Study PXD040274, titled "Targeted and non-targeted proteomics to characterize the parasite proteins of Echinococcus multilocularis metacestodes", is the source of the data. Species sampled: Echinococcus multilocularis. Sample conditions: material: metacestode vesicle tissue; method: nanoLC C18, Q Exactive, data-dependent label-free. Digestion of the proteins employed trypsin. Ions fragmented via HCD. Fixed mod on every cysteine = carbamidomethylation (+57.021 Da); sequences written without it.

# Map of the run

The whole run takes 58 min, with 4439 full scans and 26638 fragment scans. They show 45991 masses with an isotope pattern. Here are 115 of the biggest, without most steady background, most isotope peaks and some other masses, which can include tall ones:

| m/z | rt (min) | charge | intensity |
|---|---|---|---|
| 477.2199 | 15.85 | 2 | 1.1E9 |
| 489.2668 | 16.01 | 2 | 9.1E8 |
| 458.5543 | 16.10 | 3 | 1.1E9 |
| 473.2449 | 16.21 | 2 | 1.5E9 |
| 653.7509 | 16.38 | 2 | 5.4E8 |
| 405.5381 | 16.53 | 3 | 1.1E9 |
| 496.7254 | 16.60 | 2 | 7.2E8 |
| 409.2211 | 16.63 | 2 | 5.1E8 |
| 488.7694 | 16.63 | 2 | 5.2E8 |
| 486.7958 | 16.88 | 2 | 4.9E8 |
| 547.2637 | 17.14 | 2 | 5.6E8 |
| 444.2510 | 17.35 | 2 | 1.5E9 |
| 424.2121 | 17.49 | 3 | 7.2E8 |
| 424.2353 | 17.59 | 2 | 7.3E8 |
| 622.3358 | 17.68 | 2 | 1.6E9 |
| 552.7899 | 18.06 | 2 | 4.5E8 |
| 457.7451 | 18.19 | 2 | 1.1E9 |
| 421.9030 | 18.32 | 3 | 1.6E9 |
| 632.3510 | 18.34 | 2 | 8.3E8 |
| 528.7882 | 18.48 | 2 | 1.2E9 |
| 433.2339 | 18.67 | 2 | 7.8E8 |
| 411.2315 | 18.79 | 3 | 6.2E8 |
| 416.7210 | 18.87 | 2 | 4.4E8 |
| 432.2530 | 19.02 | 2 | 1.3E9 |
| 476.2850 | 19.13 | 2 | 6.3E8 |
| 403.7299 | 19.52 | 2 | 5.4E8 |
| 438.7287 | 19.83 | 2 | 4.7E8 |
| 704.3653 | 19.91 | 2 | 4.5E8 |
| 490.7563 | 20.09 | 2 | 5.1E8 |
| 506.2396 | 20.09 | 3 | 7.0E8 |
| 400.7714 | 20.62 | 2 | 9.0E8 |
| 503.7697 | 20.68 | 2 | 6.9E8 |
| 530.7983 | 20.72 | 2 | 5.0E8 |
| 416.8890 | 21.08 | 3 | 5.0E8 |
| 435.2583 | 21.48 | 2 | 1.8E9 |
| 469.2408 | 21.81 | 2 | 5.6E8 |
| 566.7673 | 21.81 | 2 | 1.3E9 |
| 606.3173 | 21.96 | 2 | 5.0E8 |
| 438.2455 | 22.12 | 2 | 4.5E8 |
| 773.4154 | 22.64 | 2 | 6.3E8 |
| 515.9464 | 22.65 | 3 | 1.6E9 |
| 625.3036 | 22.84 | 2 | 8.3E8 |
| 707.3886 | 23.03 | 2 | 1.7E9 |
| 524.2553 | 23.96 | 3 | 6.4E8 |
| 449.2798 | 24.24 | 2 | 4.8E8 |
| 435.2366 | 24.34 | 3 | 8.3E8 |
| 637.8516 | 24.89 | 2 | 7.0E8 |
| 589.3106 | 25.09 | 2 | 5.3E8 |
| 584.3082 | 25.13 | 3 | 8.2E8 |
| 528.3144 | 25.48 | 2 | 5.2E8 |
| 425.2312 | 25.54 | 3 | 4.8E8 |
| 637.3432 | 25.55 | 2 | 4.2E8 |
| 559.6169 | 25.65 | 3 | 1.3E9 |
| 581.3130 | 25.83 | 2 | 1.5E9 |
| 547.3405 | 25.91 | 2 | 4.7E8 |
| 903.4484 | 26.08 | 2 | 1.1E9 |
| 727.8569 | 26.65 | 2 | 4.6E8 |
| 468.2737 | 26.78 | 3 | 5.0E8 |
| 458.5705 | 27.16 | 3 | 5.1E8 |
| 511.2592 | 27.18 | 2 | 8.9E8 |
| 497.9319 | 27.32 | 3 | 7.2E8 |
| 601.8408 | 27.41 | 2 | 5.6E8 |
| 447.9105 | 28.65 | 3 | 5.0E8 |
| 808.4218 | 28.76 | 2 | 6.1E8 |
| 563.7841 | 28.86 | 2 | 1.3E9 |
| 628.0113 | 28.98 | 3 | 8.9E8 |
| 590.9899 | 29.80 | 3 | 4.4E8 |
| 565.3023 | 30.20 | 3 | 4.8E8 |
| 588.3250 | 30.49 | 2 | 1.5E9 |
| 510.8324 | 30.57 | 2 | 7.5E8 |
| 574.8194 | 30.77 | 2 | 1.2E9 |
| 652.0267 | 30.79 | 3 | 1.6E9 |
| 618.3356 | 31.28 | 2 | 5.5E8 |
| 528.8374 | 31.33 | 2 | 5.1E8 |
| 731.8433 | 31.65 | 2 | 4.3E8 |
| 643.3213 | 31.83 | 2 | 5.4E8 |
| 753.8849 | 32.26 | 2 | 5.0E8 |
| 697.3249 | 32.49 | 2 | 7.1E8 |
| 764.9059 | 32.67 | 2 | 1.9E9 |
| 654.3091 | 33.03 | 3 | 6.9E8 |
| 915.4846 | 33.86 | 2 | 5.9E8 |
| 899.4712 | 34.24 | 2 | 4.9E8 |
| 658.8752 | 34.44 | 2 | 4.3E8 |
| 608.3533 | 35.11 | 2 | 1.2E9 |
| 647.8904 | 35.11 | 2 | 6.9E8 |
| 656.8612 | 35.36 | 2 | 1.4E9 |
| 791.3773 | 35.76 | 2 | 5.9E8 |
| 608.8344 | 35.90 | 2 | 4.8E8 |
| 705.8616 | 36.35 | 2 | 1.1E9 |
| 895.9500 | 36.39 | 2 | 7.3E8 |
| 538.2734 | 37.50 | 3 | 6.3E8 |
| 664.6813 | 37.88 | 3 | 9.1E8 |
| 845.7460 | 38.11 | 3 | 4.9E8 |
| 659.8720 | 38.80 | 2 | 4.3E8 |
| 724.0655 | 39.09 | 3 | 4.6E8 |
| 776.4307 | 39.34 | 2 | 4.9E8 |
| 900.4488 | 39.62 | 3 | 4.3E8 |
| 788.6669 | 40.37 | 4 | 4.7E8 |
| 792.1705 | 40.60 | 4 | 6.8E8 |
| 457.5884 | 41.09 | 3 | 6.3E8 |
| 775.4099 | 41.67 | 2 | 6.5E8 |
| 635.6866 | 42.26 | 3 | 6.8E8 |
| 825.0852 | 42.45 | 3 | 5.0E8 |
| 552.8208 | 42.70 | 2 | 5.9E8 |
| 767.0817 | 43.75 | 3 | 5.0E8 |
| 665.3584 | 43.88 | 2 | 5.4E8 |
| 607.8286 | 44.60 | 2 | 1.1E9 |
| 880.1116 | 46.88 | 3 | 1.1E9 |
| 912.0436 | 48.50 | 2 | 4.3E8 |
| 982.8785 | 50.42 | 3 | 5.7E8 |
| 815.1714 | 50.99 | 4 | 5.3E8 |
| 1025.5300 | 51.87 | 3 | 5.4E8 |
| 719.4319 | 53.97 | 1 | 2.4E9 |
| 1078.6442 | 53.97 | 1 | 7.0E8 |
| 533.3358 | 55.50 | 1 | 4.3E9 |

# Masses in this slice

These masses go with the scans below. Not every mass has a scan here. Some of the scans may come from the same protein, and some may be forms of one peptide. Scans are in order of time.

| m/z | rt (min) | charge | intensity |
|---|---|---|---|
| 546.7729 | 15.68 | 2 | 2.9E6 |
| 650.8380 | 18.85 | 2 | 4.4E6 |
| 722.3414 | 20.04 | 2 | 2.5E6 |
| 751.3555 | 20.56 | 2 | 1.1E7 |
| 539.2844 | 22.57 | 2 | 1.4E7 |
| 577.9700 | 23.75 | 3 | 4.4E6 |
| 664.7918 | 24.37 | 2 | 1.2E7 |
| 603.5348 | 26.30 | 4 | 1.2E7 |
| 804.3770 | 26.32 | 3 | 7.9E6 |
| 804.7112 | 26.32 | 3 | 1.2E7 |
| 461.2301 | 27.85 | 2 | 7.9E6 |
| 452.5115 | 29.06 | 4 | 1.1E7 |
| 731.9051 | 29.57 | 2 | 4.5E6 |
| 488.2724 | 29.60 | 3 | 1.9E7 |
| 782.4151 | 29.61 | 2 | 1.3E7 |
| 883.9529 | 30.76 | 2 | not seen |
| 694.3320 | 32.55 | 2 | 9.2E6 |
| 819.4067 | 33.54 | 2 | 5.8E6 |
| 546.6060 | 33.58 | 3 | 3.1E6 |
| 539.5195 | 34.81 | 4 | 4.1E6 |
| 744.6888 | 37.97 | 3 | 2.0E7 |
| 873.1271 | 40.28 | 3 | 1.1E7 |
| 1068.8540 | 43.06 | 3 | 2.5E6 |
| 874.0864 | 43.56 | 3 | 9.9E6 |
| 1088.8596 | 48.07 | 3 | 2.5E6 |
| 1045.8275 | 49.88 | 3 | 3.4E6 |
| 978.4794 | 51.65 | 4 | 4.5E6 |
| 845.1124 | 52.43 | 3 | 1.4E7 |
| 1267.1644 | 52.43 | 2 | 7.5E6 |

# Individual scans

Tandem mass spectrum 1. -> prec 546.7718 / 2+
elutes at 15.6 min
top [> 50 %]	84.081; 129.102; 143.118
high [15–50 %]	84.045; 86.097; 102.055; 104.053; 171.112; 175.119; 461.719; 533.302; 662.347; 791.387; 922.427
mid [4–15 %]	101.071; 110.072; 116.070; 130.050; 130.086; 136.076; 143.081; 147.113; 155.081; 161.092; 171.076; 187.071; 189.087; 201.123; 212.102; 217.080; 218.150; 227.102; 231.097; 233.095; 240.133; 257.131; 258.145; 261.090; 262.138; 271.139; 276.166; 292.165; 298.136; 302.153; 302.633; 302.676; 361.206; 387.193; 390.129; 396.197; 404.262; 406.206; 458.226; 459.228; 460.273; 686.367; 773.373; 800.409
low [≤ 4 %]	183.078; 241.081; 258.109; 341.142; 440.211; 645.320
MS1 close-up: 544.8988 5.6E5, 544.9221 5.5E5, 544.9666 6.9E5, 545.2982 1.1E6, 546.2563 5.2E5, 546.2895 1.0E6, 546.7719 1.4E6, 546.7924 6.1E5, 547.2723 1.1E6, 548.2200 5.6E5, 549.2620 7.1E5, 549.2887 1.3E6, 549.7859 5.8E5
Peptide: GIMEEEKTR, 0.99
Source protein: Antigen EM13 (EM13, Q07840)
What each peak is: y1 175.119, y2 276.166, y3 404.262, y4 533.302, y5 662.347, y6 791.387, y6²⁺ 396.197, y7 922.427, y7²⁺ 461.719, b2 171.112, b3 302.153, y5-NH3 645.320, y6-H2O 773.373, y6-H2O²⁺ 387.193, a2 143.118, ME-CO internal 233.095, EK-H2O internal 240.133, EK internal 258.145, ME internal 261.090, imm. E-H2O 84.045, imm. K-NH3 84.081, imm. L/I 86.097, imm. E 102.055, imm. M 104.053

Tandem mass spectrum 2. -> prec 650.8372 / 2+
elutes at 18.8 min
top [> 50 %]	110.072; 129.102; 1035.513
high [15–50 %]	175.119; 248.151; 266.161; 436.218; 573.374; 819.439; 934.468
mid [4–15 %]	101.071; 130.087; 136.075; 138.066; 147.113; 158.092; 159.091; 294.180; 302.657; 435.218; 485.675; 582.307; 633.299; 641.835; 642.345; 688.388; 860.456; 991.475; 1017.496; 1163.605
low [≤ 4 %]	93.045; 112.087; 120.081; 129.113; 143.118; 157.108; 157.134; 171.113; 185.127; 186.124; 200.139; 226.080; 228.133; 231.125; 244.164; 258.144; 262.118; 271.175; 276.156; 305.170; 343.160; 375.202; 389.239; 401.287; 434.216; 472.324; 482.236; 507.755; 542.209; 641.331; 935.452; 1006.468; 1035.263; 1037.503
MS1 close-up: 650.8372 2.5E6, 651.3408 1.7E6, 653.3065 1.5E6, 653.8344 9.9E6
Peptide: HKTDMDTALIR, 0.99
Source protein: T complex protein 1 subunit zeta (EmuJ_000140900, A0A077RCZ4)
What each peak is: y1 175.119, y3 401.287, y4 472.324, y5 573.374, y7 819.439, y8 934.468, y9 1035.513, y10 1163.605, y10²⁺ 582.307, b2 266.161, b4 482.236, y1-H2O 157.108, y1-NH3 158.092, y2-NH3 271.175, y9-H2O 1017.496, b2-H2O 248.151, p-H2O²⁺ 641.835, AL-CO internal 157.134, AL internal 185.127, imm. H 110.072, imm. R-NH3 112.087, imm. R 129.113

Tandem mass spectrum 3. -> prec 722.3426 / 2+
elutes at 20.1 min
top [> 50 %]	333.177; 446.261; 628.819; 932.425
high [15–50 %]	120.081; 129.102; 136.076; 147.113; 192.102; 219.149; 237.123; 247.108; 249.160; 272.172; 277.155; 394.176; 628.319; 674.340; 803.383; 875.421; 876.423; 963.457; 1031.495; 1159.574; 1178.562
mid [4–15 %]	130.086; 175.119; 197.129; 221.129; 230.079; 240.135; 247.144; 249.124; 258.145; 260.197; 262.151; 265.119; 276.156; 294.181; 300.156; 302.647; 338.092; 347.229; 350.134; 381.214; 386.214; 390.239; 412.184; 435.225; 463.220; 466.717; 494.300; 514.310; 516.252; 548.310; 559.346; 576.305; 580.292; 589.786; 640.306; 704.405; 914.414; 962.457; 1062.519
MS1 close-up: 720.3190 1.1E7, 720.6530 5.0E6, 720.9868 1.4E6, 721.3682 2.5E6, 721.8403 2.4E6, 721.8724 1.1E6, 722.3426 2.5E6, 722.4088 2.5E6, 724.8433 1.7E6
Peptide: YTFVEECKNPR isolated at M+1, 0.99
Source protein: T complex protein 1 subunit zeta (EmuJ_000140900, A0A077RCZ4)
What each peak is: y1 175.119, y2 272.172, y3 386.214, y4 514.310, y5 674.340, y6 803.383, y7 932.425, y7²⁺ 466.717, y8 1031.495, y8²⁺ 516.252, y9 1178.562, y9²⁺ 589.786, b2 265.119, b3 412.184, y7-H2O 914.414, b2-H2O 247.108, b3-H2O 394.176, a2 237.123, imm. F 120.081, imm. Y 136.076

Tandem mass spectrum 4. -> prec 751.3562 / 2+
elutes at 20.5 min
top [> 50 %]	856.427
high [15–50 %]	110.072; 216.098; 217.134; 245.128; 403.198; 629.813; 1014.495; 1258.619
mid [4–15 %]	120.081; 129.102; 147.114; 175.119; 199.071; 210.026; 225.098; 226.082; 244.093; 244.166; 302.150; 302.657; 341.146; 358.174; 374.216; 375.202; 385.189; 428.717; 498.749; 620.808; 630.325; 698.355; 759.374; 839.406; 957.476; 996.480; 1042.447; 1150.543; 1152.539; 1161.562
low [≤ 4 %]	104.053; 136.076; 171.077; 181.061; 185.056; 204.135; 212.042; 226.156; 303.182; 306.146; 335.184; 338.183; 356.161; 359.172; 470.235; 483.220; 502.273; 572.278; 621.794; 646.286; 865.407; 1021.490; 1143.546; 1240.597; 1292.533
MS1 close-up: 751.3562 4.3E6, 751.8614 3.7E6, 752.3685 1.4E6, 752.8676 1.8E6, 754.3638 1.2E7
Peptide: NEPFGTPEQQAQR, 0.99
Source protein: a variant or close relative of Antigen EM13 (EM13, Q07840)
What each peak is: y1 175.119, y3 374.216, y4 502.273, y6 759.374, y7 856.427, y7²⁺ 428.717, y8 957.476, y9 1014.495, y10 1161.562, y11 1258.619, y11²⁺ 629.813, b2 244.093, b3 341.146, b6 646.286, y7-NH3 839.406, y8-H2O²⁺ 470.235, y9-H2O 996.480, y9-H2O²⁺ 498.749, y10-H2O 1143.546, y10-H2O²⁺ 572.278, y11-H2O 1240.597, y11-H2O²⁺ 620.808, b2-H2O 226.082, a2 216.098, PF-CO internal 217.134, PF internal 245.128, PFG internal 302.150, FGT internal 306.146, PFGT internal 403.198, PEQQ internal 483.220, imm. F 120.081

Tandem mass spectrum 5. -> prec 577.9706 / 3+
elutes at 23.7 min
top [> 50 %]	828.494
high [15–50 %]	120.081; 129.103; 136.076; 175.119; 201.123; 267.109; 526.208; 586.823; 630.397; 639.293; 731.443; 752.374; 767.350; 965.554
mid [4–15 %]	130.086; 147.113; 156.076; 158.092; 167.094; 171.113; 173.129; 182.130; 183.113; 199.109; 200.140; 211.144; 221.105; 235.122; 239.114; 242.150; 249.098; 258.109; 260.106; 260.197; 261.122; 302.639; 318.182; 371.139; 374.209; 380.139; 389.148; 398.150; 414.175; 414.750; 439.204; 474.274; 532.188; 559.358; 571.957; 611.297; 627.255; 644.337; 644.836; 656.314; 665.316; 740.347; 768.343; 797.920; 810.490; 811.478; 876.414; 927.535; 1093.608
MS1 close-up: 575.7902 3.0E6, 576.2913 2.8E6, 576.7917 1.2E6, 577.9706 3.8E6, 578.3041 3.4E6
Peptide: HEMQIQHPTASLIAR, 0.99
Source protein: T complex protein 1 subunit zeta (EmuJ_000140900, A0A077RCZ4)
What each peak is: y1 175.119, y5 559.358, y6 630.397, y7 731.443, y8 828.494, y8²⁺ 414.750, y9 965.554, y10 1093.608, y14²⁺ 797.920, b2 267.109, b3 398.150, b4 526.208, b5 639.293, b6 767.350, y1-NH3 158.092, y8-H2O 810.490, y9-H2O²⁺ 474.274, b2-H2O 249.098, b3-H2O 380.139, a2 239.114, a5 611.297, PT-CO internal 171.113, SL-CO internal 173.129, SL-H2O internal 183.113, PT internal 199.109, SL internal 201.123, HP internal 235.122, QI internal 242.150, MQ internal 260.106, EMQ-H2O internal 371.139, EMQ internal 389.148

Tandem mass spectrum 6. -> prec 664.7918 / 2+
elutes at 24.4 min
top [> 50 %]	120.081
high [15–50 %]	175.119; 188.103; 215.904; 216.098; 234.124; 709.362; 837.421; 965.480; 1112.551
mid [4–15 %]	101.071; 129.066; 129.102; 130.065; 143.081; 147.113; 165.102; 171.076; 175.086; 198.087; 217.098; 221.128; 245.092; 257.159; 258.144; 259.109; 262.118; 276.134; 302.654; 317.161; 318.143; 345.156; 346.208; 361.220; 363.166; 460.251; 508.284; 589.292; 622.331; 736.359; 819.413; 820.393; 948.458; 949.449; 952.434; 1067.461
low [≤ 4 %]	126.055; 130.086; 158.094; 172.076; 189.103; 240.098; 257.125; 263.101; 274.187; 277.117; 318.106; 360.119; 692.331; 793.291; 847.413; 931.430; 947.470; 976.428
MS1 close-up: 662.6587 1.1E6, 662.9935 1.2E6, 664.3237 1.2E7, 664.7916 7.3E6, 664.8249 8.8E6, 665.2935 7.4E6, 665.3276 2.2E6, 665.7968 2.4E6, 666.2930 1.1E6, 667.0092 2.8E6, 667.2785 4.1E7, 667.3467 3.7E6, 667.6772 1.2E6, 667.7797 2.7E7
Peptide: NFDSEFENAQK, 0.99
Source protein: Antigen EM13 (EM13, Q07840)
What each peak is: y1 147.113, y3 346.208, y4 460.251, y5 589.292, y6 736.359, y8 952.434, y9 1067.461, b2 262.118, y1-H2O 129.102, y1-NH3 130.086, y2-H2O 257.159, y2-NH3 258.144, b2-NH3 245.092, b3-NH3 360.119, a2 234.124, imm. Q 101.071, imm. F 120.081
Another precursor seems to contribute: NTFQQSNFSVR (2+), giving y1 175.119, b2 216.098, y2 274.187, y3 361.220, b3 363.166, y4 508.284, y5 622.331, y6 709.362, y7 837.421, y8 965.480, y9 1112.551

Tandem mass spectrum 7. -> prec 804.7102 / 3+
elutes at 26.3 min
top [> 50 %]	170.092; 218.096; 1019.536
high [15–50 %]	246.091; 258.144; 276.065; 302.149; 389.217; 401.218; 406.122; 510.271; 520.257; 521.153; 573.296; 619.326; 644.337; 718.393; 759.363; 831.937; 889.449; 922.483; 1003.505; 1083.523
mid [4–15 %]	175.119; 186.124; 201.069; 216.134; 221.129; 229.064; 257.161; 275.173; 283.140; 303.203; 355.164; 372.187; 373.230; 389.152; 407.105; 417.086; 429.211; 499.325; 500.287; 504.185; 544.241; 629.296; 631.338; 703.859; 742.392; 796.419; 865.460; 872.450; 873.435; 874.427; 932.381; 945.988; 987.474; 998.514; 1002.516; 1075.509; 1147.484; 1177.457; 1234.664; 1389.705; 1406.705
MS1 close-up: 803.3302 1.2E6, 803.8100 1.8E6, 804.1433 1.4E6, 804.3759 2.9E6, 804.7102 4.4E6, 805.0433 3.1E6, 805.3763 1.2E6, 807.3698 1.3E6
Peptide: NMCDIDAGKGDSKPGFVVMNQK isolated at M+1, 0.99
Source protein: T complex protein 1 subunit zeta (EmuJ_000140900, A0A077RCZ4)
What each peak is: y2 275.173, y3 389.217, y4 520.257, y5 619.326, y6 718.393, y7 865.460, y8 922.483, y9 1019.536, y9²⁺ 510.271, y11 1234.664, y13 1406.705, y13²⁺ 703.859, y15²⁺ 796.419, y16²⁺ 831.937, y17²⁺ 889.449, y18²⁺ 945.988, y19²⁺ 1003.505, y20²⁺ 1083.523, b2 246.091, b3 406.122, b4 521.153, b11 1177.457, y2-H2O 257.161, y2-NH3 258.144, y3-NH3 372.187, y9-NH3 1002.516, b2-NH3 229.064, a2 218.096, GK internal 186.124, SK internal 216.134, CD internal 276.065, PGF internal 302.149, CDI internal 389.152, PGFV internal 401.218, MCD internal 407.105, PGFVV internal 500.287

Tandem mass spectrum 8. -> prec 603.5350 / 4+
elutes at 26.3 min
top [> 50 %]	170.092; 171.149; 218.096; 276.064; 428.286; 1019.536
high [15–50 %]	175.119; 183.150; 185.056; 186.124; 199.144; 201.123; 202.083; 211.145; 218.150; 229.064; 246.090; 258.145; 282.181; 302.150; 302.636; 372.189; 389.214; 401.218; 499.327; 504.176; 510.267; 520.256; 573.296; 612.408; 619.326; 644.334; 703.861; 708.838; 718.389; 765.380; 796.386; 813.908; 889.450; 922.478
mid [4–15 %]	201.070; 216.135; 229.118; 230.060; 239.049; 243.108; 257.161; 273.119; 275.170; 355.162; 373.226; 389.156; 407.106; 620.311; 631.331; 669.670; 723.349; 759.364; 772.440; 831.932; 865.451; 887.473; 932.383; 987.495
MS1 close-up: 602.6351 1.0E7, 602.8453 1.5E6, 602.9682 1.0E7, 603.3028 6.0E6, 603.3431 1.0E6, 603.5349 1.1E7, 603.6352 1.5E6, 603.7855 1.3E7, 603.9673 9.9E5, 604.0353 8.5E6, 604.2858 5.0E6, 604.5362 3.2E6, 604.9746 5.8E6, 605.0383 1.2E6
Peptide: NMCDIDAGKGDSKPGFVVMNQK, 0.99
Source protein: T complex protein 1 subunit zeta (EmuJ_000140900, A0A077RCZ4)
What each peak is: y2 275.170, y3 389.214, y4 520.256, y5 619.326, y6 718.389, y7 865.451, y8 922.478, y9 1019.536, y9²⁺ 510.267, y13²⁺ 703.861, y16²⁺ 831.932, y17²⁺ 889.450, b2 246.090, y2-H2O 257.161, y2-NH3 258.145, y3-NH3 372.189, b2-NH3 229.064, a2 218.096, PGF internal 302.150, PGFV internal 401.218, MCD internal 407.106, CDID internal 504.176, PGFVVM internal 631.331
Another precursor seems to contribute: VVSNASCTTNCLAPLAK (3+), giving b2 199.144, y2 218.150, y4 428.286, y5 499.327, y6 612.408, y7 772.440

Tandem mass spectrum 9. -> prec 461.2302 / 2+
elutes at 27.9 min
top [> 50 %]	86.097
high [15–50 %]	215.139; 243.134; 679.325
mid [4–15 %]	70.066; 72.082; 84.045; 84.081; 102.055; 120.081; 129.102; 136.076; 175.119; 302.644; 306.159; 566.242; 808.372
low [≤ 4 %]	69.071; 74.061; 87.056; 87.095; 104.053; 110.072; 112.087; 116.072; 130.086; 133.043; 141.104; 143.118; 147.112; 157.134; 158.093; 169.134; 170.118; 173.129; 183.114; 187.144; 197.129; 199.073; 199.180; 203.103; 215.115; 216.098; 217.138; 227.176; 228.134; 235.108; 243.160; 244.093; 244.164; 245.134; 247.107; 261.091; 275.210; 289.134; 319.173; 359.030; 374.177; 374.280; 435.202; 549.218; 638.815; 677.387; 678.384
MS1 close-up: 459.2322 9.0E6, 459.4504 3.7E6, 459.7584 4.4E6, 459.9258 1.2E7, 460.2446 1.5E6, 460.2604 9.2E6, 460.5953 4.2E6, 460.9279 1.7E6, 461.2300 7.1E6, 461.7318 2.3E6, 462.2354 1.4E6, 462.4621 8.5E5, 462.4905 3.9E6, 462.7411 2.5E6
Peptide: IEIMEMR, 0.99
Source protein: T complex protein 1 subunit zeta (EmuJ_000140900, A0A077RCZ4)
What each peak is: y1 175.119, y2 306.159, y3 435.202, y4 566.242, y5 679.325, y6 808.372, b2 243.134, y1-NH3 158.093, y2-NH3 289.134, y4-NH3 549.218, a2 215.139, IM-CO internal 217.138, IM internal 245.134, ME internal 261.091, EIM internal 374.177, imm. E-H2O 84.045, imm. L/I 86.097, imm. E 102.055, imm. M 104.053, imm. R-NH3 112.087

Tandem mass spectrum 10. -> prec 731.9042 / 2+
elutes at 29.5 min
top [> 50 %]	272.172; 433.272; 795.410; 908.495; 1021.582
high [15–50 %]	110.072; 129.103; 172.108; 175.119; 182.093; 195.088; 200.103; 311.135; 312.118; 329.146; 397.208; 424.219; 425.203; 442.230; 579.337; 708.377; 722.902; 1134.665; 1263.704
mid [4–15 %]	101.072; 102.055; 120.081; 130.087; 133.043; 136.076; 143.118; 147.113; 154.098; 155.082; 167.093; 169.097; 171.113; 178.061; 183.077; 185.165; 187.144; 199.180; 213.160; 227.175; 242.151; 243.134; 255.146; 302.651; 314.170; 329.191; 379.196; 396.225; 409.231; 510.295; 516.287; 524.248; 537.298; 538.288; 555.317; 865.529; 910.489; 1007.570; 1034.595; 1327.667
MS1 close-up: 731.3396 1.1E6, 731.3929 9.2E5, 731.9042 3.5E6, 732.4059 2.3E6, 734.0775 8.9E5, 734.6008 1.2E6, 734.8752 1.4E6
Peptide: QAELLISEGLHPR, 0.99
Source protein: T complex protein 1 subunit zeta (EmuJ_000140900, A0A077RCZ4)
What each peak is: y1 175.119, y2 272.172, y3 409.231, y5 579.337, y6 708.377, y7 795.410, y8 908.495, y9 1021.582, y10 1134.665, y11 1263.704, b2 200.103, b3 329.146, b4 442.230, b5 555.317, y2-NH3 255.146, b2-H2O 182.093, b2-NH3 183.077, b3-H2O 311.135, b3-NH3 312.118, b4-H2O 424.219, b4-NH3 425.203, b5-NH3 538.288, a1 101.072, a2 172.108, p-H2O²⁺ 722.902, GL-CO internal 143.118, GL internal 171.113, LL-CO internal 199.180, LL internal 227.175, EL internal 243.134, AEL internal 314.170, imm. E 102.055, imm. H 110.072

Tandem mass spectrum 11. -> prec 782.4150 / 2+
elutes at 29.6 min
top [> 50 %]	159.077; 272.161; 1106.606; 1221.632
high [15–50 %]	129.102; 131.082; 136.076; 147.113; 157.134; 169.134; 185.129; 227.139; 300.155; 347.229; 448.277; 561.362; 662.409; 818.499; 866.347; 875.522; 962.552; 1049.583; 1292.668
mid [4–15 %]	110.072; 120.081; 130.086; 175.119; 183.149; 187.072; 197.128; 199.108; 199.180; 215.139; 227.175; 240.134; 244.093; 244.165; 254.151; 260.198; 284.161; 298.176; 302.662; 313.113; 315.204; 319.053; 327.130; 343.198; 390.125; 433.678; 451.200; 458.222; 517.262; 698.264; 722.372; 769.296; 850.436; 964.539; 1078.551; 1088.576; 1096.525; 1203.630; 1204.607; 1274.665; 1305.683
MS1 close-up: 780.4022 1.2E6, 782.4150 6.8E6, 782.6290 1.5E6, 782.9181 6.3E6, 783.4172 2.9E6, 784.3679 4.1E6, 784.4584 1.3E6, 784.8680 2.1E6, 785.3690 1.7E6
Peptide: SALADGSSGGVTLTSLK, 0.99
Source protein: Antigen EM13 (EM13, Q07840)
What each peak is: y1 147.113, y2 260.198, y3 347.229, y4 448.277, y5 561.362, y6 662.409, y8 818.499, y9 875.522, y10 962.552, y11 1049.583, y12 1106.606, y13 1221.632, y14 1292.668, b2 159.077, b3 272.161, b4 343.198, b5 458.222, y1-H2O 129.102, y1-NH3 130.086, y13-H2O 1203.630, y13-NH3 1204.607, y14-H2O 1274.665, b3-H2O 254.151, a2 131.082, a3 244.165, a4 315.204, AL-CO internal 157.134, AL internal 185.129, AD internal 187.072, TL-H2O internal 197.128, TL internal 215.139, ADG internal 244.093, LAD internal 300.155

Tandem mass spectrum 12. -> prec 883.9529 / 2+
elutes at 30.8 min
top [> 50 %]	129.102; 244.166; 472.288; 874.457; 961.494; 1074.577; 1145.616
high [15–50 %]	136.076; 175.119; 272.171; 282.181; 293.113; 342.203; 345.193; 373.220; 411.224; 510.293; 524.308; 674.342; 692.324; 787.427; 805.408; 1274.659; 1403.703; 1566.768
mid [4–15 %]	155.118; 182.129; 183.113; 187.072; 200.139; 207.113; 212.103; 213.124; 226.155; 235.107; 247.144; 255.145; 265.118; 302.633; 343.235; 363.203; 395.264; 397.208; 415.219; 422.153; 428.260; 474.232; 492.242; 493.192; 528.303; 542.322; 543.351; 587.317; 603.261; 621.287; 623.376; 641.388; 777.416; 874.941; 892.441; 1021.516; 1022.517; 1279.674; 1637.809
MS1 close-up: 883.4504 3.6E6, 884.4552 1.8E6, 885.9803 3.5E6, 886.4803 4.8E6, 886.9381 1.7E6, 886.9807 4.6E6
Peptide: KAYEEALSSLSDVTPR isolated at M+1, 0.99
Source protein: Antigen EM13 (EM13, Q07840)
What each peak is: y1 175.119, y2 272.171, y3 373.220, y4 472.288, y5 587.317, y6 674.342, y7 787.427, y8 874.457, y9 961.494, y10 1074.577, y11 1145.616, y12 1274.659, y13 1403.703, y14 1566.768, y15 1637.809, b2 200.139, b3 363.203, b4 492.242, b5 621.287, b6 692.324, b7 805.408, b8 892.441, y2-NH3 255.145, b2-H2O 182.129, b2-NH3 183.113, b3-H2O 345.193, b4-H2O 474.232, a7 777.416, p-NH3²⁺ 874.941, AY-CO internal 207.113, AY internal 235.107, YE-CO internal 265.118, YE internal 293.113, LSDV internal 415.219, YEE internal 422.153, AYEE internal 493.192, imm. Y 136.076

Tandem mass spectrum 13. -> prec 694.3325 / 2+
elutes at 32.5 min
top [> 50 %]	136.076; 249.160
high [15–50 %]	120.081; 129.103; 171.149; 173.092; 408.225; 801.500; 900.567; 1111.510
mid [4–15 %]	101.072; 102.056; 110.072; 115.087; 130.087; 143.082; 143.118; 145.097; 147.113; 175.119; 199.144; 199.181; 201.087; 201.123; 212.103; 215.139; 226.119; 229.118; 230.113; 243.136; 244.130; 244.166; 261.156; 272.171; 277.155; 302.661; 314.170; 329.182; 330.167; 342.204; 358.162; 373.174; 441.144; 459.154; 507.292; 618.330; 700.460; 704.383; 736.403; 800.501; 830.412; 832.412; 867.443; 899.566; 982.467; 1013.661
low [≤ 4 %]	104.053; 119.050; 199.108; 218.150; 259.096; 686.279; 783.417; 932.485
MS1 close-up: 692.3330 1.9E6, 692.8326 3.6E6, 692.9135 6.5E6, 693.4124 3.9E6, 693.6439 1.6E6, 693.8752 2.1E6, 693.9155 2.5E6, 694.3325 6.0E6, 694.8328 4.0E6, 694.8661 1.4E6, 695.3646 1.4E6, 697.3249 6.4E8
Peptide: YIEDMTQVFNK, 0.99
Source protein: Antigen EM13 (EM13, Q07840)
What each peak is: y1 147.113, y2 261.156, y3 408.225, y4 507.292, y6 736.403, y7 867.443, y8 982.467, y9 1111.510, b2 277.155, y1-H2O 129.103, y1-NH3 130.087, y2-NH3 244.130, y5-NH3 618.330, a2 249.160, TQ-H2O internal 212.103, IE-CO internal 215.139, TQ internal 230.113, IE internal 243.136, TQV internal 329.182, IED internal 358.162, imm. Q 101.072, imm. E 102.056, imm. M 104.053, imm. F 120.081, imm. Y 136.076

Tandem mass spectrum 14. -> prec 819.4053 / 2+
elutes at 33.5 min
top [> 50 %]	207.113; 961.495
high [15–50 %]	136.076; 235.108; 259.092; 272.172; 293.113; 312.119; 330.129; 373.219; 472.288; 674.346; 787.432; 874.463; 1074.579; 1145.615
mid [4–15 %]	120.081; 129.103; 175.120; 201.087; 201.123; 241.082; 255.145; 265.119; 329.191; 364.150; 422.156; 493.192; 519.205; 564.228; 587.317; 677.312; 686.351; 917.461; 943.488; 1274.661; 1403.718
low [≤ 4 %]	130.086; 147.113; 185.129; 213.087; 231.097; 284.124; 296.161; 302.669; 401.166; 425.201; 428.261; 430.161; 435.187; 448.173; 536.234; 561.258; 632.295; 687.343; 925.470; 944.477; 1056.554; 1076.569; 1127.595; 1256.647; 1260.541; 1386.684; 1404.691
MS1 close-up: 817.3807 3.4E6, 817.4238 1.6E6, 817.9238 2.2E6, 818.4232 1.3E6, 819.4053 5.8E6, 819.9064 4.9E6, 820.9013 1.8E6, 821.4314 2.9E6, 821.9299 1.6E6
Peptide: AYEEALSSLSDVTPR, 0.99
Source protein: Antigen EM13 (EM13, Q07840)
What each peak is: y1 175.120, y2 272.172, y3 373.219, y4 472.288, y5 587.317, y6 674.346, y7 787.432, y8 874.463, y9 961.495, y10 1074.579, y11 1145.615, y12 1274.661, b2 235.108, b3 364.150, b4 493.192, b5 564.228, b6 677.312, y2-NH3 255.145, y9-H2O 943.488, y11-H2O 1127.595, y12-H2O 1256.647, y13-NH3 1386.684, a2 207.113, a5 536.234, AL internal 185.129, EA internal 201.087, LS internal 201.123, EE-CO internal 231.097, EE-H2O internal 241.082, EE internal 259.092, YE-CO internal 265.119, YE internal 293.113, EEA-H2O internal 312.119, EEA internal 330.129, YEE internal 422.156, imm. Y 136.076

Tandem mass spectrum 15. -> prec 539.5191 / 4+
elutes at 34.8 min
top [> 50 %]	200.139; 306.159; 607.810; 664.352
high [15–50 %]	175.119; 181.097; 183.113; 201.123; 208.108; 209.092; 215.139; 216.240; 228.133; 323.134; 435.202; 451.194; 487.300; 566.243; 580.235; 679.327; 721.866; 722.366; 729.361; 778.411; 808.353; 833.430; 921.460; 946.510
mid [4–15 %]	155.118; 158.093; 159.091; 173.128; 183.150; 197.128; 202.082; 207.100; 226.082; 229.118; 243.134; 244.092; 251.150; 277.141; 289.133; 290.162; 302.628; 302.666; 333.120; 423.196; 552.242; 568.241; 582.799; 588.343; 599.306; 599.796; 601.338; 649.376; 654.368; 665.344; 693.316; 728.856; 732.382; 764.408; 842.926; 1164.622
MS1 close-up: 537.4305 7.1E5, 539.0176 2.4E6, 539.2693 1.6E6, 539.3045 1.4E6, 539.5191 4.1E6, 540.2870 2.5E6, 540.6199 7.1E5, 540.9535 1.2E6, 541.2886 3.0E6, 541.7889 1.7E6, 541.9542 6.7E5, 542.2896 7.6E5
Peptide: QPNEELDLHRIEIMEMR isolated at M+2, 0.99
Source protein: T complex protein 1 subunit zeta (EmuJ_000140900, A0A077RCZ4)
What each peak is: y1 175.119, y2 306.159, y3 435.202, y4 566.243, y5 679.327, y7 921.460, y9²⁺ 607.810, y10²⁺ 664.352, y11²⁺ 721.866, y12²⁺ 778.411, y13²⁺ 842.926, y1-NH3 158.093, y2-NH3 289.133, b2-H2O 208.108, b2-NH3 209.092, b3-NH3 323.134, b4-H2O 451.194, b5-H2O 580.235, b6-H2O 693.316, b7-H2O 808.353, b12-H2O²⁺ 728.856, b12-NH3²⁺ 729.361, LD-CO internal 201.123, EL-CO internal 215.139, NE-H2O internal 226.082, LD internal 229.118, EL internal 243.134, NE internal 244.092, LH internal 251.150, y11²⁺+i 722.366

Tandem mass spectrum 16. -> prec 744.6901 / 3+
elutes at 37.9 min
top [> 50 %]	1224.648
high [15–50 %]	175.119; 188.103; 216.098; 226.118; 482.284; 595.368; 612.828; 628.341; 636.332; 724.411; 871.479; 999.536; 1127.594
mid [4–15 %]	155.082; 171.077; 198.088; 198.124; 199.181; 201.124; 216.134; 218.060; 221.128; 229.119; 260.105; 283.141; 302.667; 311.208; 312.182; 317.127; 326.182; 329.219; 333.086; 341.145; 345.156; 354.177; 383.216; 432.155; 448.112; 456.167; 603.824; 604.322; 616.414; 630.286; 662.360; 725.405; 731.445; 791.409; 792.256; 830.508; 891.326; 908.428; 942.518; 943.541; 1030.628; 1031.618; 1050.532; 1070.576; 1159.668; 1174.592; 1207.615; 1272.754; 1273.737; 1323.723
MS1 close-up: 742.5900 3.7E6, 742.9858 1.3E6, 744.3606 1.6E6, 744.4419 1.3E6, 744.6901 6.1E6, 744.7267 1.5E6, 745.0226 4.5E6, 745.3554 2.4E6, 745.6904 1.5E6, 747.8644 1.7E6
Peptide: NTFDDGCVVPGAGAFEIVAHR, 0.99
Source protein: T complex protein 1 subunit zeta (EmuJ_000140900, A0A077RCZ4)
What each peak is: y1 175.119, y2 312.182, y3 383.216, y4 482.284, y5 595.368, y6 724.411, y7 871.479, y8 942.518, y9 999.536, y10 1070.576, y11 1127.594, y12 1224.648, y12²⁺ 612.828, y13 1323.723, y13²⁺ 662.360, b2 216.098, y12-NH3 1207.615, y12-H2O²⁺ 603.824, b2-H2O 198.088, b3-H2O 345.156, b7-H2O 792.256, b8-H2O 891.326, a2 188.103, PG internal 155.082, GC internal 218.060, PGA internal 226.118, CV internal 260.105, PGAG internal 283.141, GCV internal 317.127, DGC internal 333.086, PGAGA internal 354.177, DGCV internal 432.155, DDGC internal 448.112, y12-H2O²⁺+i 604.322

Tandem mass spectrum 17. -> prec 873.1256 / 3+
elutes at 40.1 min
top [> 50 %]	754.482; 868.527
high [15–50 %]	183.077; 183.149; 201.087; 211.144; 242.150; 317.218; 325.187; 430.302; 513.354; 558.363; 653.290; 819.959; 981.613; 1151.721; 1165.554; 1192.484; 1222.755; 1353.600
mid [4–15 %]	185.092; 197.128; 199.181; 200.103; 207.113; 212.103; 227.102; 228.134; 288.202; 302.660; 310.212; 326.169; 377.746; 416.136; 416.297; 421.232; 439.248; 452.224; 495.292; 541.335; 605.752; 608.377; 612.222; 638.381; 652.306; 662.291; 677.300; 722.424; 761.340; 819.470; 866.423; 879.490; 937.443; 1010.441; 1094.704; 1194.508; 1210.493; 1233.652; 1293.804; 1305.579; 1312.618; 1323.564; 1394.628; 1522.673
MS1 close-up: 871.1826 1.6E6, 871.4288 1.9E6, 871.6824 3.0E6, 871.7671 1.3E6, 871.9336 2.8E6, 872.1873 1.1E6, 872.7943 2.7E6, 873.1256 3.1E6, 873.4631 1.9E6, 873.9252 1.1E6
Peptide: EAEDNAELHSNIAAGLINPVQLGIK isolated at M+1, 0.99
Source protein: Antigen EM13 (EM13, Q07840)
What each peak is: y3 317.218, y4 430.302, y5 558.363, y7 754.482, y7²⁺ 377.746, y8 868.527, y9 981.613, y10 1094.704, y11 1151.721, y12 1222.755, y13 1293.804, b2 201.087, b11 1210.493, b11²⁺ 605.752, b12²⁺ 662.291, b13 1394.628, b15 1522.673, y5-NH3 541.335, b2-H2O 183.077, b6-H2O 612.222, b11-H2O 1192.484, b12-H2O 1305.579, b12-H2O²⁺ 653.290, b17-NH3²⁺ 866.423, PV internal 197.128, AAG internal 200.103, NP internal 212.103, NI internal 228.134, QL internal 242.150, INP internal 325.187, LHSN internal 452.224, PVQLG internal 495.292, PVQLGI internal 608.377

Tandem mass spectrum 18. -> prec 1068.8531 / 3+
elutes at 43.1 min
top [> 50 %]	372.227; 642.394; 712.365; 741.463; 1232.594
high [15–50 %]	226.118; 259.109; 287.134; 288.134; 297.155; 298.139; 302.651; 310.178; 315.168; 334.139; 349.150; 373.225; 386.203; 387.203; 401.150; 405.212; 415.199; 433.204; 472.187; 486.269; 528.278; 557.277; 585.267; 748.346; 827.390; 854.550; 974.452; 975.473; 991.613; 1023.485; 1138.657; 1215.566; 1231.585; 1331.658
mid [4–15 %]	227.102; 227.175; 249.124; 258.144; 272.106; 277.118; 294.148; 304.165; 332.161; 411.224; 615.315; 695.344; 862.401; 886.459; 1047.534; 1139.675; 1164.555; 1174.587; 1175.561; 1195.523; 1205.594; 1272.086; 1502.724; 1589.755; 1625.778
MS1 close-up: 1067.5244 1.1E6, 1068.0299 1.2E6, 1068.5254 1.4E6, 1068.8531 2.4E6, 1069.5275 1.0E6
Peptide: VTNAYILTCN(+0.98)VSLEYEKTEINSGFFYK, 0.70
Source protein: T complex protein 1 subunit zeta (EmuJ_000140900, A0A077RCZ4), if the peptide is right
What each peak is: y2 310.178, y7 862.401, y10 1205.594, y13 1625.778, y20²⁺ 1215.566, y21²⁺ 1272.086, y25²⁺ 1502.724, b3 315.168, b4 386.203, y4-NH3²⁺ 294.148, b3-H2O 297.155, b3-NH3 298.139, b11-H2O 1232.594

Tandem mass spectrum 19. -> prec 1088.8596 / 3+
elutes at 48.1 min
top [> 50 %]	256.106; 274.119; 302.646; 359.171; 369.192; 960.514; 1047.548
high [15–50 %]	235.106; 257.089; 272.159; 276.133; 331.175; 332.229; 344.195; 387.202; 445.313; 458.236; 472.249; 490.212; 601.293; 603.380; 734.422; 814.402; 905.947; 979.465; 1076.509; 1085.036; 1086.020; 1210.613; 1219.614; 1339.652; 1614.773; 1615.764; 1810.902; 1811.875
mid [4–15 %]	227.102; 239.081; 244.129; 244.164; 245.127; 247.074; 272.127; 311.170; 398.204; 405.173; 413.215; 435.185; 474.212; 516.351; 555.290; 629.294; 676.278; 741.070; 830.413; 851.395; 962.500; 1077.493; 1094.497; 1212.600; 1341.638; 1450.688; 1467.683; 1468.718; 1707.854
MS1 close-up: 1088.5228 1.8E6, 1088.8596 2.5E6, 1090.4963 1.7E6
Peptide: WSLAYGVDMAPNFPVFQEYSPEMSALGKK isolated at M+2, 0.99
Source protein: Antigen EM13 (EM13, Q07840)
What each peak is: y3 332.229, y4 445.313, y5 516.351, y6 603.380, y7 734.422, y9 960.514, y10 1047.548, y11 1210.613, y12 1339.652, y14 1614.773, y16 1810.902, y16²⁺ 905.947, y19²⁺ 1085.036, b2 274.119, b3 387.202, b4 458.236, b10 1094.497, y9-NH3²⁺ 472.249, y13-NH3 1450.688, b2-H2O 256.106, b3-H2O 369.192, PE internal 227.102, AY internal 235.106, FP internal 245.127, DM internal 247.074, SLA internal 272.159, FQ internal 276.133, FPV internal 344.195, PNF internal 359.171, FQE internal 405.173, YGVD internal 435.185, PNFPV internal 555.290, PVFQE internal 601.293, PEMSAL internal 629.294, y14+i 1615.764

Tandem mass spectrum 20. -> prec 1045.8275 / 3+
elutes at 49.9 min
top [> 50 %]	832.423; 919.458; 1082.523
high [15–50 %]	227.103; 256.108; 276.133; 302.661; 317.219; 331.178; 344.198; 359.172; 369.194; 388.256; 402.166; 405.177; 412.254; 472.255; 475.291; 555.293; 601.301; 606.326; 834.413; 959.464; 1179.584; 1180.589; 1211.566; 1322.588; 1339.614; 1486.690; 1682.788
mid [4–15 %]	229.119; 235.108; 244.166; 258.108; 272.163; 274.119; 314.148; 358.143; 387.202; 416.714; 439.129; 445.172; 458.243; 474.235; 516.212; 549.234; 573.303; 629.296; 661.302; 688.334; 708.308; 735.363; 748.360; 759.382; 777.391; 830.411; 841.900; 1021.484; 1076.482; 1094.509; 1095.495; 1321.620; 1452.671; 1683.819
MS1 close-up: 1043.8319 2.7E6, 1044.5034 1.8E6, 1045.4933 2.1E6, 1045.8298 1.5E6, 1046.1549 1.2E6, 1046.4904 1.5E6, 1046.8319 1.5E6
Peptide: WSLAYGVDMAPNFPVFQEYSPEMSALGK isolated at M+1, 0.95
Source protein: Antigen EM13 (EM13, Q07840)
What each peak is: y3 317.219, y4 388.256, y5 475.291, y6 606.326, y7 735.363, y8 832.423, y8²⁺ 416.714, y9 919.458, y10 1082.523, y11 1211.566, y12 1339.614, y13 1486.690, y15 1682.788, y15²⁺ 841.900, b2 274.119, b3 387.202, b4 458.243, b7 777.391, b10 1094.509, b13 1452.671, y12-H2O 1321.620, y12-NH3 1322.588, y12-H2O²⁺ 661.302, b2-H2O 256.108, b3-H2O 369.194, b7-H2O 759.382, b10-H2O 1076.482, PE internal 227.103, AY internal 235.108, QE internal 258.108, SLA internal 272.163, FQ internal 276.133, FPV internal 344.198, PEM internal 358.143, PNF internal 359.172, FQE internal 405.177, SPEM internal 445.172, PVFQ internal 472.255, PEMSA internal 516.212, PNFPV internal 555.293, PVFQE internal 601.301, PEMSAL internal 629.296

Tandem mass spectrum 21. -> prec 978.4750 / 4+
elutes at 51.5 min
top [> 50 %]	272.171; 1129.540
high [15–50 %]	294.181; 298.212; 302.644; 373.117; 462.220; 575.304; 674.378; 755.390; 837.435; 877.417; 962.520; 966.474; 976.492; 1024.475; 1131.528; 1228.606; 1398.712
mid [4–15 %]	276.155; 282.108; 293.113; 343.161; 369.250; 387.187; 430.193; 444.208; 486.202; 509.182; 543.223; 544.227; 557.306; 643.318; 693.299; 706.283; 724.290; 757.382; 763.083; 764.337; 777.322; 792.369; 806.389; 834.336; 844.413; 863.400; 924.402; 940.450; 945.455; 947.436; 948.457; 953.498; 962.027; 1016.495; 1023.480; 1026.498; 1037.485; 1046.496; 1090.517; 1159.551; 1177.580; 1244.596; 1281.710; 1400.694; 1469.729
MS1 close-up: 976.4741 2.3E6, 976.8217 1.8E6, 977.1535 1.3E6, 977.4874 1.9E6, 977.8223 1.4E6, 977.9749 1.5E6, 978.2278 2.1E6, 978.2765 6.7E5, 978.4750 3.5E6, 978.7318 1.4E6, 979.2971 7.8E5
Peptide: LALACGGYAVNSLNDLTPDCLGYAGLVYEYVLGEEK isolated at M+3, 0.65; else LALACGGYAVNSLN(+0.98)DLTPDCLGYAGLVYEYVLGEEK isolated at M+2, 0.30
Either deamidation, or the instrument picked a heavier isotope.
Source protein: T complex protein 1 subunit zeta (EmuJ_000140900, A0A077RCZ4)
What each peak is, taking the likeliest candidate: y2 276.155, y4 462.220, y5 575.304, y6 674.378, y7 837.435, y8 966.474, y9 1129.540, y10 1228.606, y12 1398.712, b3 298.212, b4 369.250, b7 643.318, b8 806.389, b9 877.417, b10 976.492, b11 1090.517, b12 1177.580, y3-H2O 387.187, y4-H2O 444.208, y8-H2O 948.457, b12-H2O 1159.551, YE internal 293.113, LND internal 343.161, PDC internal 373.117, SLND internal 430.193, PDCL internal 486.202, PDCLG internal 543.223, PDCLGY internal 706.283, PDCLG internal+i 544.227

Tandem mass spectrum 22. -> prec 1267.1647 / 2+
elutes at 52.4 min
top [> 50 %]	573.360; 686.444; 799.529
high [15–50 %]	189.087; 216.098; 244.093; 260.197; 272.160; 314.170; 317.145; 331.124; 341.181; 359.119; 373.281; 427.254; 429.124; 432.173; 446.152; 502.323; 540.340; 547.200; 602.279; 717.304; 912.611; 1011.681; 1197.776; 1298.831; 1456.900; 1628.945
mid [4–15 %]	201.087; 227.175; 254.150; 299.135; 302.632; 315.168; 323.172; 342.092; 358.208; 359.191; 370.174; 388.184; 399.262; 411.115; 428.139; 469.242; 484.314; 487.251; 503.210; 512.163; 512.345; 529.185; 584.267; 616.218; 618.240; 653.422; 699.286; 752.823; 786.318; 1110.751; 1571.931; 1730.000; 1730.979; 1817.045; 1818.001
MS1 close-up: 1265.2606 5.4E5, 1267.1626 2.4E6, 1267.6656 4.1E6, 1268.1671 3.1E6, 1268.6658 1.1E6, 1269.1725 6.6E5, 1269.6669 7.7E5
Peptide: VATSQDDSTGDGTTSVVILIAELLK, 0.99
Source protein: T complex protein 1 subunit zeta (EmuJ_000140900, A0A077RCZ4)
What each peak is: y2 260.197, y3 373.281, y4 502.323, y5 573.360, y6 686.444, y7 799.529, y8 912.611, y9 1011.681, y10 1110.751, y11 1197.776, y12 1298.831, y14 1456.900, y15 1571.931, y16 1628.945, y17 1730.000, b3 272.160, b4 359.191, b5 487.251, b6 602.279, b7 717.304, y4-H2O 484.314, b3-H2O 254.150, b4-H2O 341.181, b5-H2O 469.242, b6-H2O 584.267, TS internal 189.087, AE internal 201.087, SQ internal 216.098, IL internal 227.175, QD internal 244.093, TSQ-H2O internal 299.135, IAE internal 314.170, TSQ internal 317.145, SQD internal 331.124, QDD internal 359.119, ATSQ internal 388.184, SVVI internal 399.262, LIAE internal 427.254, TSQD internal 432.173, SQDD internal 446.152

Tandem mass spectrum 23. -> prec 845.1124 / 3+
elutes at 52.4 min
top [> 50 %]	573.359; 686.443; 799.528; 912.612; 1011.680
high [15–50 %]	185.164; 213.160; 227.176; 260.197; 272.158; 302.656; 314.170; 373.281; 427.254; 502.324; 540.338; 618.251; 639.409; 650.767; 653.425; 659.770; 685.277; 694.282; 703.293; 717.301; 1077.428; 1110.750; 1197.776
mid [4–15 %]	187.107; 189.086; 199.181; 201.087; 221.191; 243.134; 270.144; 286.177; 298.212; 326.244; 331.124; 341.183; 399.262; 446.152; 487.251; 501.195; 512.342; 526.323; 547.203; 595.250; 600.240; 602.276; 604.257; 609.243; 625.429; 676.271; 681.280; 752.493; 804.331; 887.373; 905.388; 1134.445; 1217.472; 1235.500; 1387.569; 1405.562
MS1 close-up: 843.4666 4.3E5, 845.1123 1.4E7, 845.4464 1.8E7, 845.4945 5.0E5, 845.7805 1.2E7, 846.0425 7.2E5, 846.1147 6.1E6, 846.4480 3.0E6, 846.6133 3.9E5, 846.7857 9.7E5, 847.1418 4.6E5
The same neutral mass as scan 22, in a different charge state and at about the same time. Recurring here: scan 22's y4, y5, y6, y7, y8, y9, y10 and y11.
Peptide: VATSQDDSTGDGTTSVVILIAELLK, 0.99
Source protein: T complex protein 1 subunit zeta (EmuJ_000140900, A0A077RCZ4)
What each peak is: y2 260.197, y3 373.281, y4 502.324, y5 573.359, y6 686.443, y7 799.528, y8 912.612, y9 1011.680, y10 1110.750, y11 1197.776, b3 272.158, b5 487.251, b6 602.276, b7 717.301, b8 804.331, b9 905.388, b11 1077.428, b12 1134.445, b13 1235.500, b4-H2O 341.183, b9-H2O 887.373, b15-H2O 1405.562, VI-CO internal 185.164, SV internal 187.107, TS internal 189.086, IL-CO internal 199.181, AE internal 201.087, VI internal 213.160, IL internal 227.176, EL internal 243.134, SVV internal 286.177, LIA internal 298.212, IAE internal 314.170, VIL internal 326.244, SQD internal 331.124, SVVI internal 399.262, LIAE internal 427.254, SQDD internal 446.152

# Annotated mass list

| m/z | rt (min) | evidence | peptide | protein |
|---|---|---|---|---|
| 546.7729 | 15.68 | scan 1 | GIMEEEKTR | EM13 |
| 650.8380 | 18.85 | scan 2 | HKTDMDTALIR | T complex protein 1 subunit zeta (A0A077RCZ4) |
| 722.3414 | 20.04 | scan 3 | YTFVEECKNPR isolated at M+1 | T complex protein 1 subunit zeta (A0A077RCZ4) |
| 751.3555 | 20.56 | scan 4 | NEPFGTPEQQAQR | a variant or close relative of EM13 |
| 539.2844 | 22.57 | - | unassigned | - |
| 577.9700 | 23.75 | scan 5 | HEMQIQHPTASLIAR | T complex protein 1 subunit zeta (A0A077RCZ4) |
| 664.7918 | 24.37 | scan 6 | NFDSEFENAQK | EM13 |
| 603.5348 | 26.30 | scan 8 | NMCDIDAGKGDSKPGFVVMNQK | T complex protein 1 subunit zeta (A0A077RCZ4) |
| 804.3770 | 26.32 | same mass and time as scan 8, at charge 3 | NMCDIDAGKGDSKPGFVVMNQK | T complex protein 1 subunit zeta (A0A077RCZ4) |
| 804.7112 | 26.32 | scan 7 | NMCDIDAGKGDSKPGFVVMNQK isolated at M+1 | T complex protein 1 subunit zeta (A0A077RCZ4) |
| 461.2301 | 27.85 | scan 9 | IEIMEMR | T complex protein 1 subunit zeta (A0A077RCZ4) |
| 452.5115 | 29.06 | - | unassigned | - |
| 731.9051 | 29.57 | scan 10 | QAELLISEGLHPR | T complex protein 1 subunit zeta (A0A077RCZ4) |
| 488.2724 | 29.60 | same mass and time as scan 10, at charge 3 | QAELLISEGLHPR | T complex protein 1 subunit zeta (A0A077RCZ4) |
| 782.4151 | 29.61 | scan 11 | SALADGSSGGVTLTSLK | EM13 |
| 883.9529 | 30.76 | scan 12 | KAYEEALSSLSDVTPR isolated at M+1 | EM13 |
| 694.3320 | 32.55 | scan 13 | YIEDMTQVFNK | EM13 |
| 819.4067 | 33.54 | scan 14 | AYEEALSSLSDVTPR | EM13 |
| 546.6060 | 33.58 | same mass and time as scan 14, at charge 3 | AYEEALSSLSDVTPR | EM13 |
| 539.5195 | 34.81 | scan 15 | QPNEELDLHRIEIMEMR isolated at M+2 | T complex protein 1 subunit zeta (A0A077RCZ4) |
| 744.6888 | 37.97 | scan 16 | NTFDDGCVVPGAGAFEIVAHR | T complex protein 1 subunit zeta (A0A077RCZ4) |
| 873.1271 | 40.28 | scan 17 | EAEDNAELHSNIAAGLINPVQLGIK isolated at M+1 | EM13 |
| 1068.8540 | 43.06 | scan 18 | VTNAYILTCN(+0.98)VSLEYEKTEINSGFFYK (uncertain) | T complex protein 1 subunit zeta (A0A077RCZ4), if the peptide is right |
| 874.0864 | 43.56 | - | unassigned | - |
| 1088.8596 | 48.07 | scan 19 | WSLAYGVDMAPNFPVFQEYSPEMSALGKK isolated at M+2 | EM13 |
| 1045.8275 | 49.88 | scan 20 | WSLAYGVDMAPNFPVFQEYSPEMSALGK isolated at M+1 | EM13 |
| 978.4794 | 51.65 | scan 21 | LALACGGYAVNSLNDLTPDCLGYAGLVYEYVLGEEK isolated at M+3 (uncertain) | T complex protein 1 subunit zeta (A0A077RCZ4) |
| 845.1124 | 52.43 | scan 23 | VATSQDDSTGDGTTSVVILIAELLK | T complex protein 1 subunit zeta (A0A077RCZ4) |
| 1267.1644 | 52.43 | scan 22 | VATSQDDSTGDGTTSVVILIAELLK | T complex protein 1 subunit zeta (A0A077RCZ4) |

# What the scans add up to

- Scans 1, 4, 6, 11, 12, 13, 14, 17, 19 and 20: 10 peptides of Antigen EM13 (EM13, Q07840) or of its close relatives.
- Scans 2, 3, 5, 7, 8, 9, 10, 15, 16, 21, 22 and 23: 10 peptides of T complex protein 1 subunit zeta (EmuJ_000140900, A0A077RCZ4). These scans cover residues 65-117, 184-211, 283-304, 333-379 and 409-429 of its 547 residues. Scan 18 may belong here too.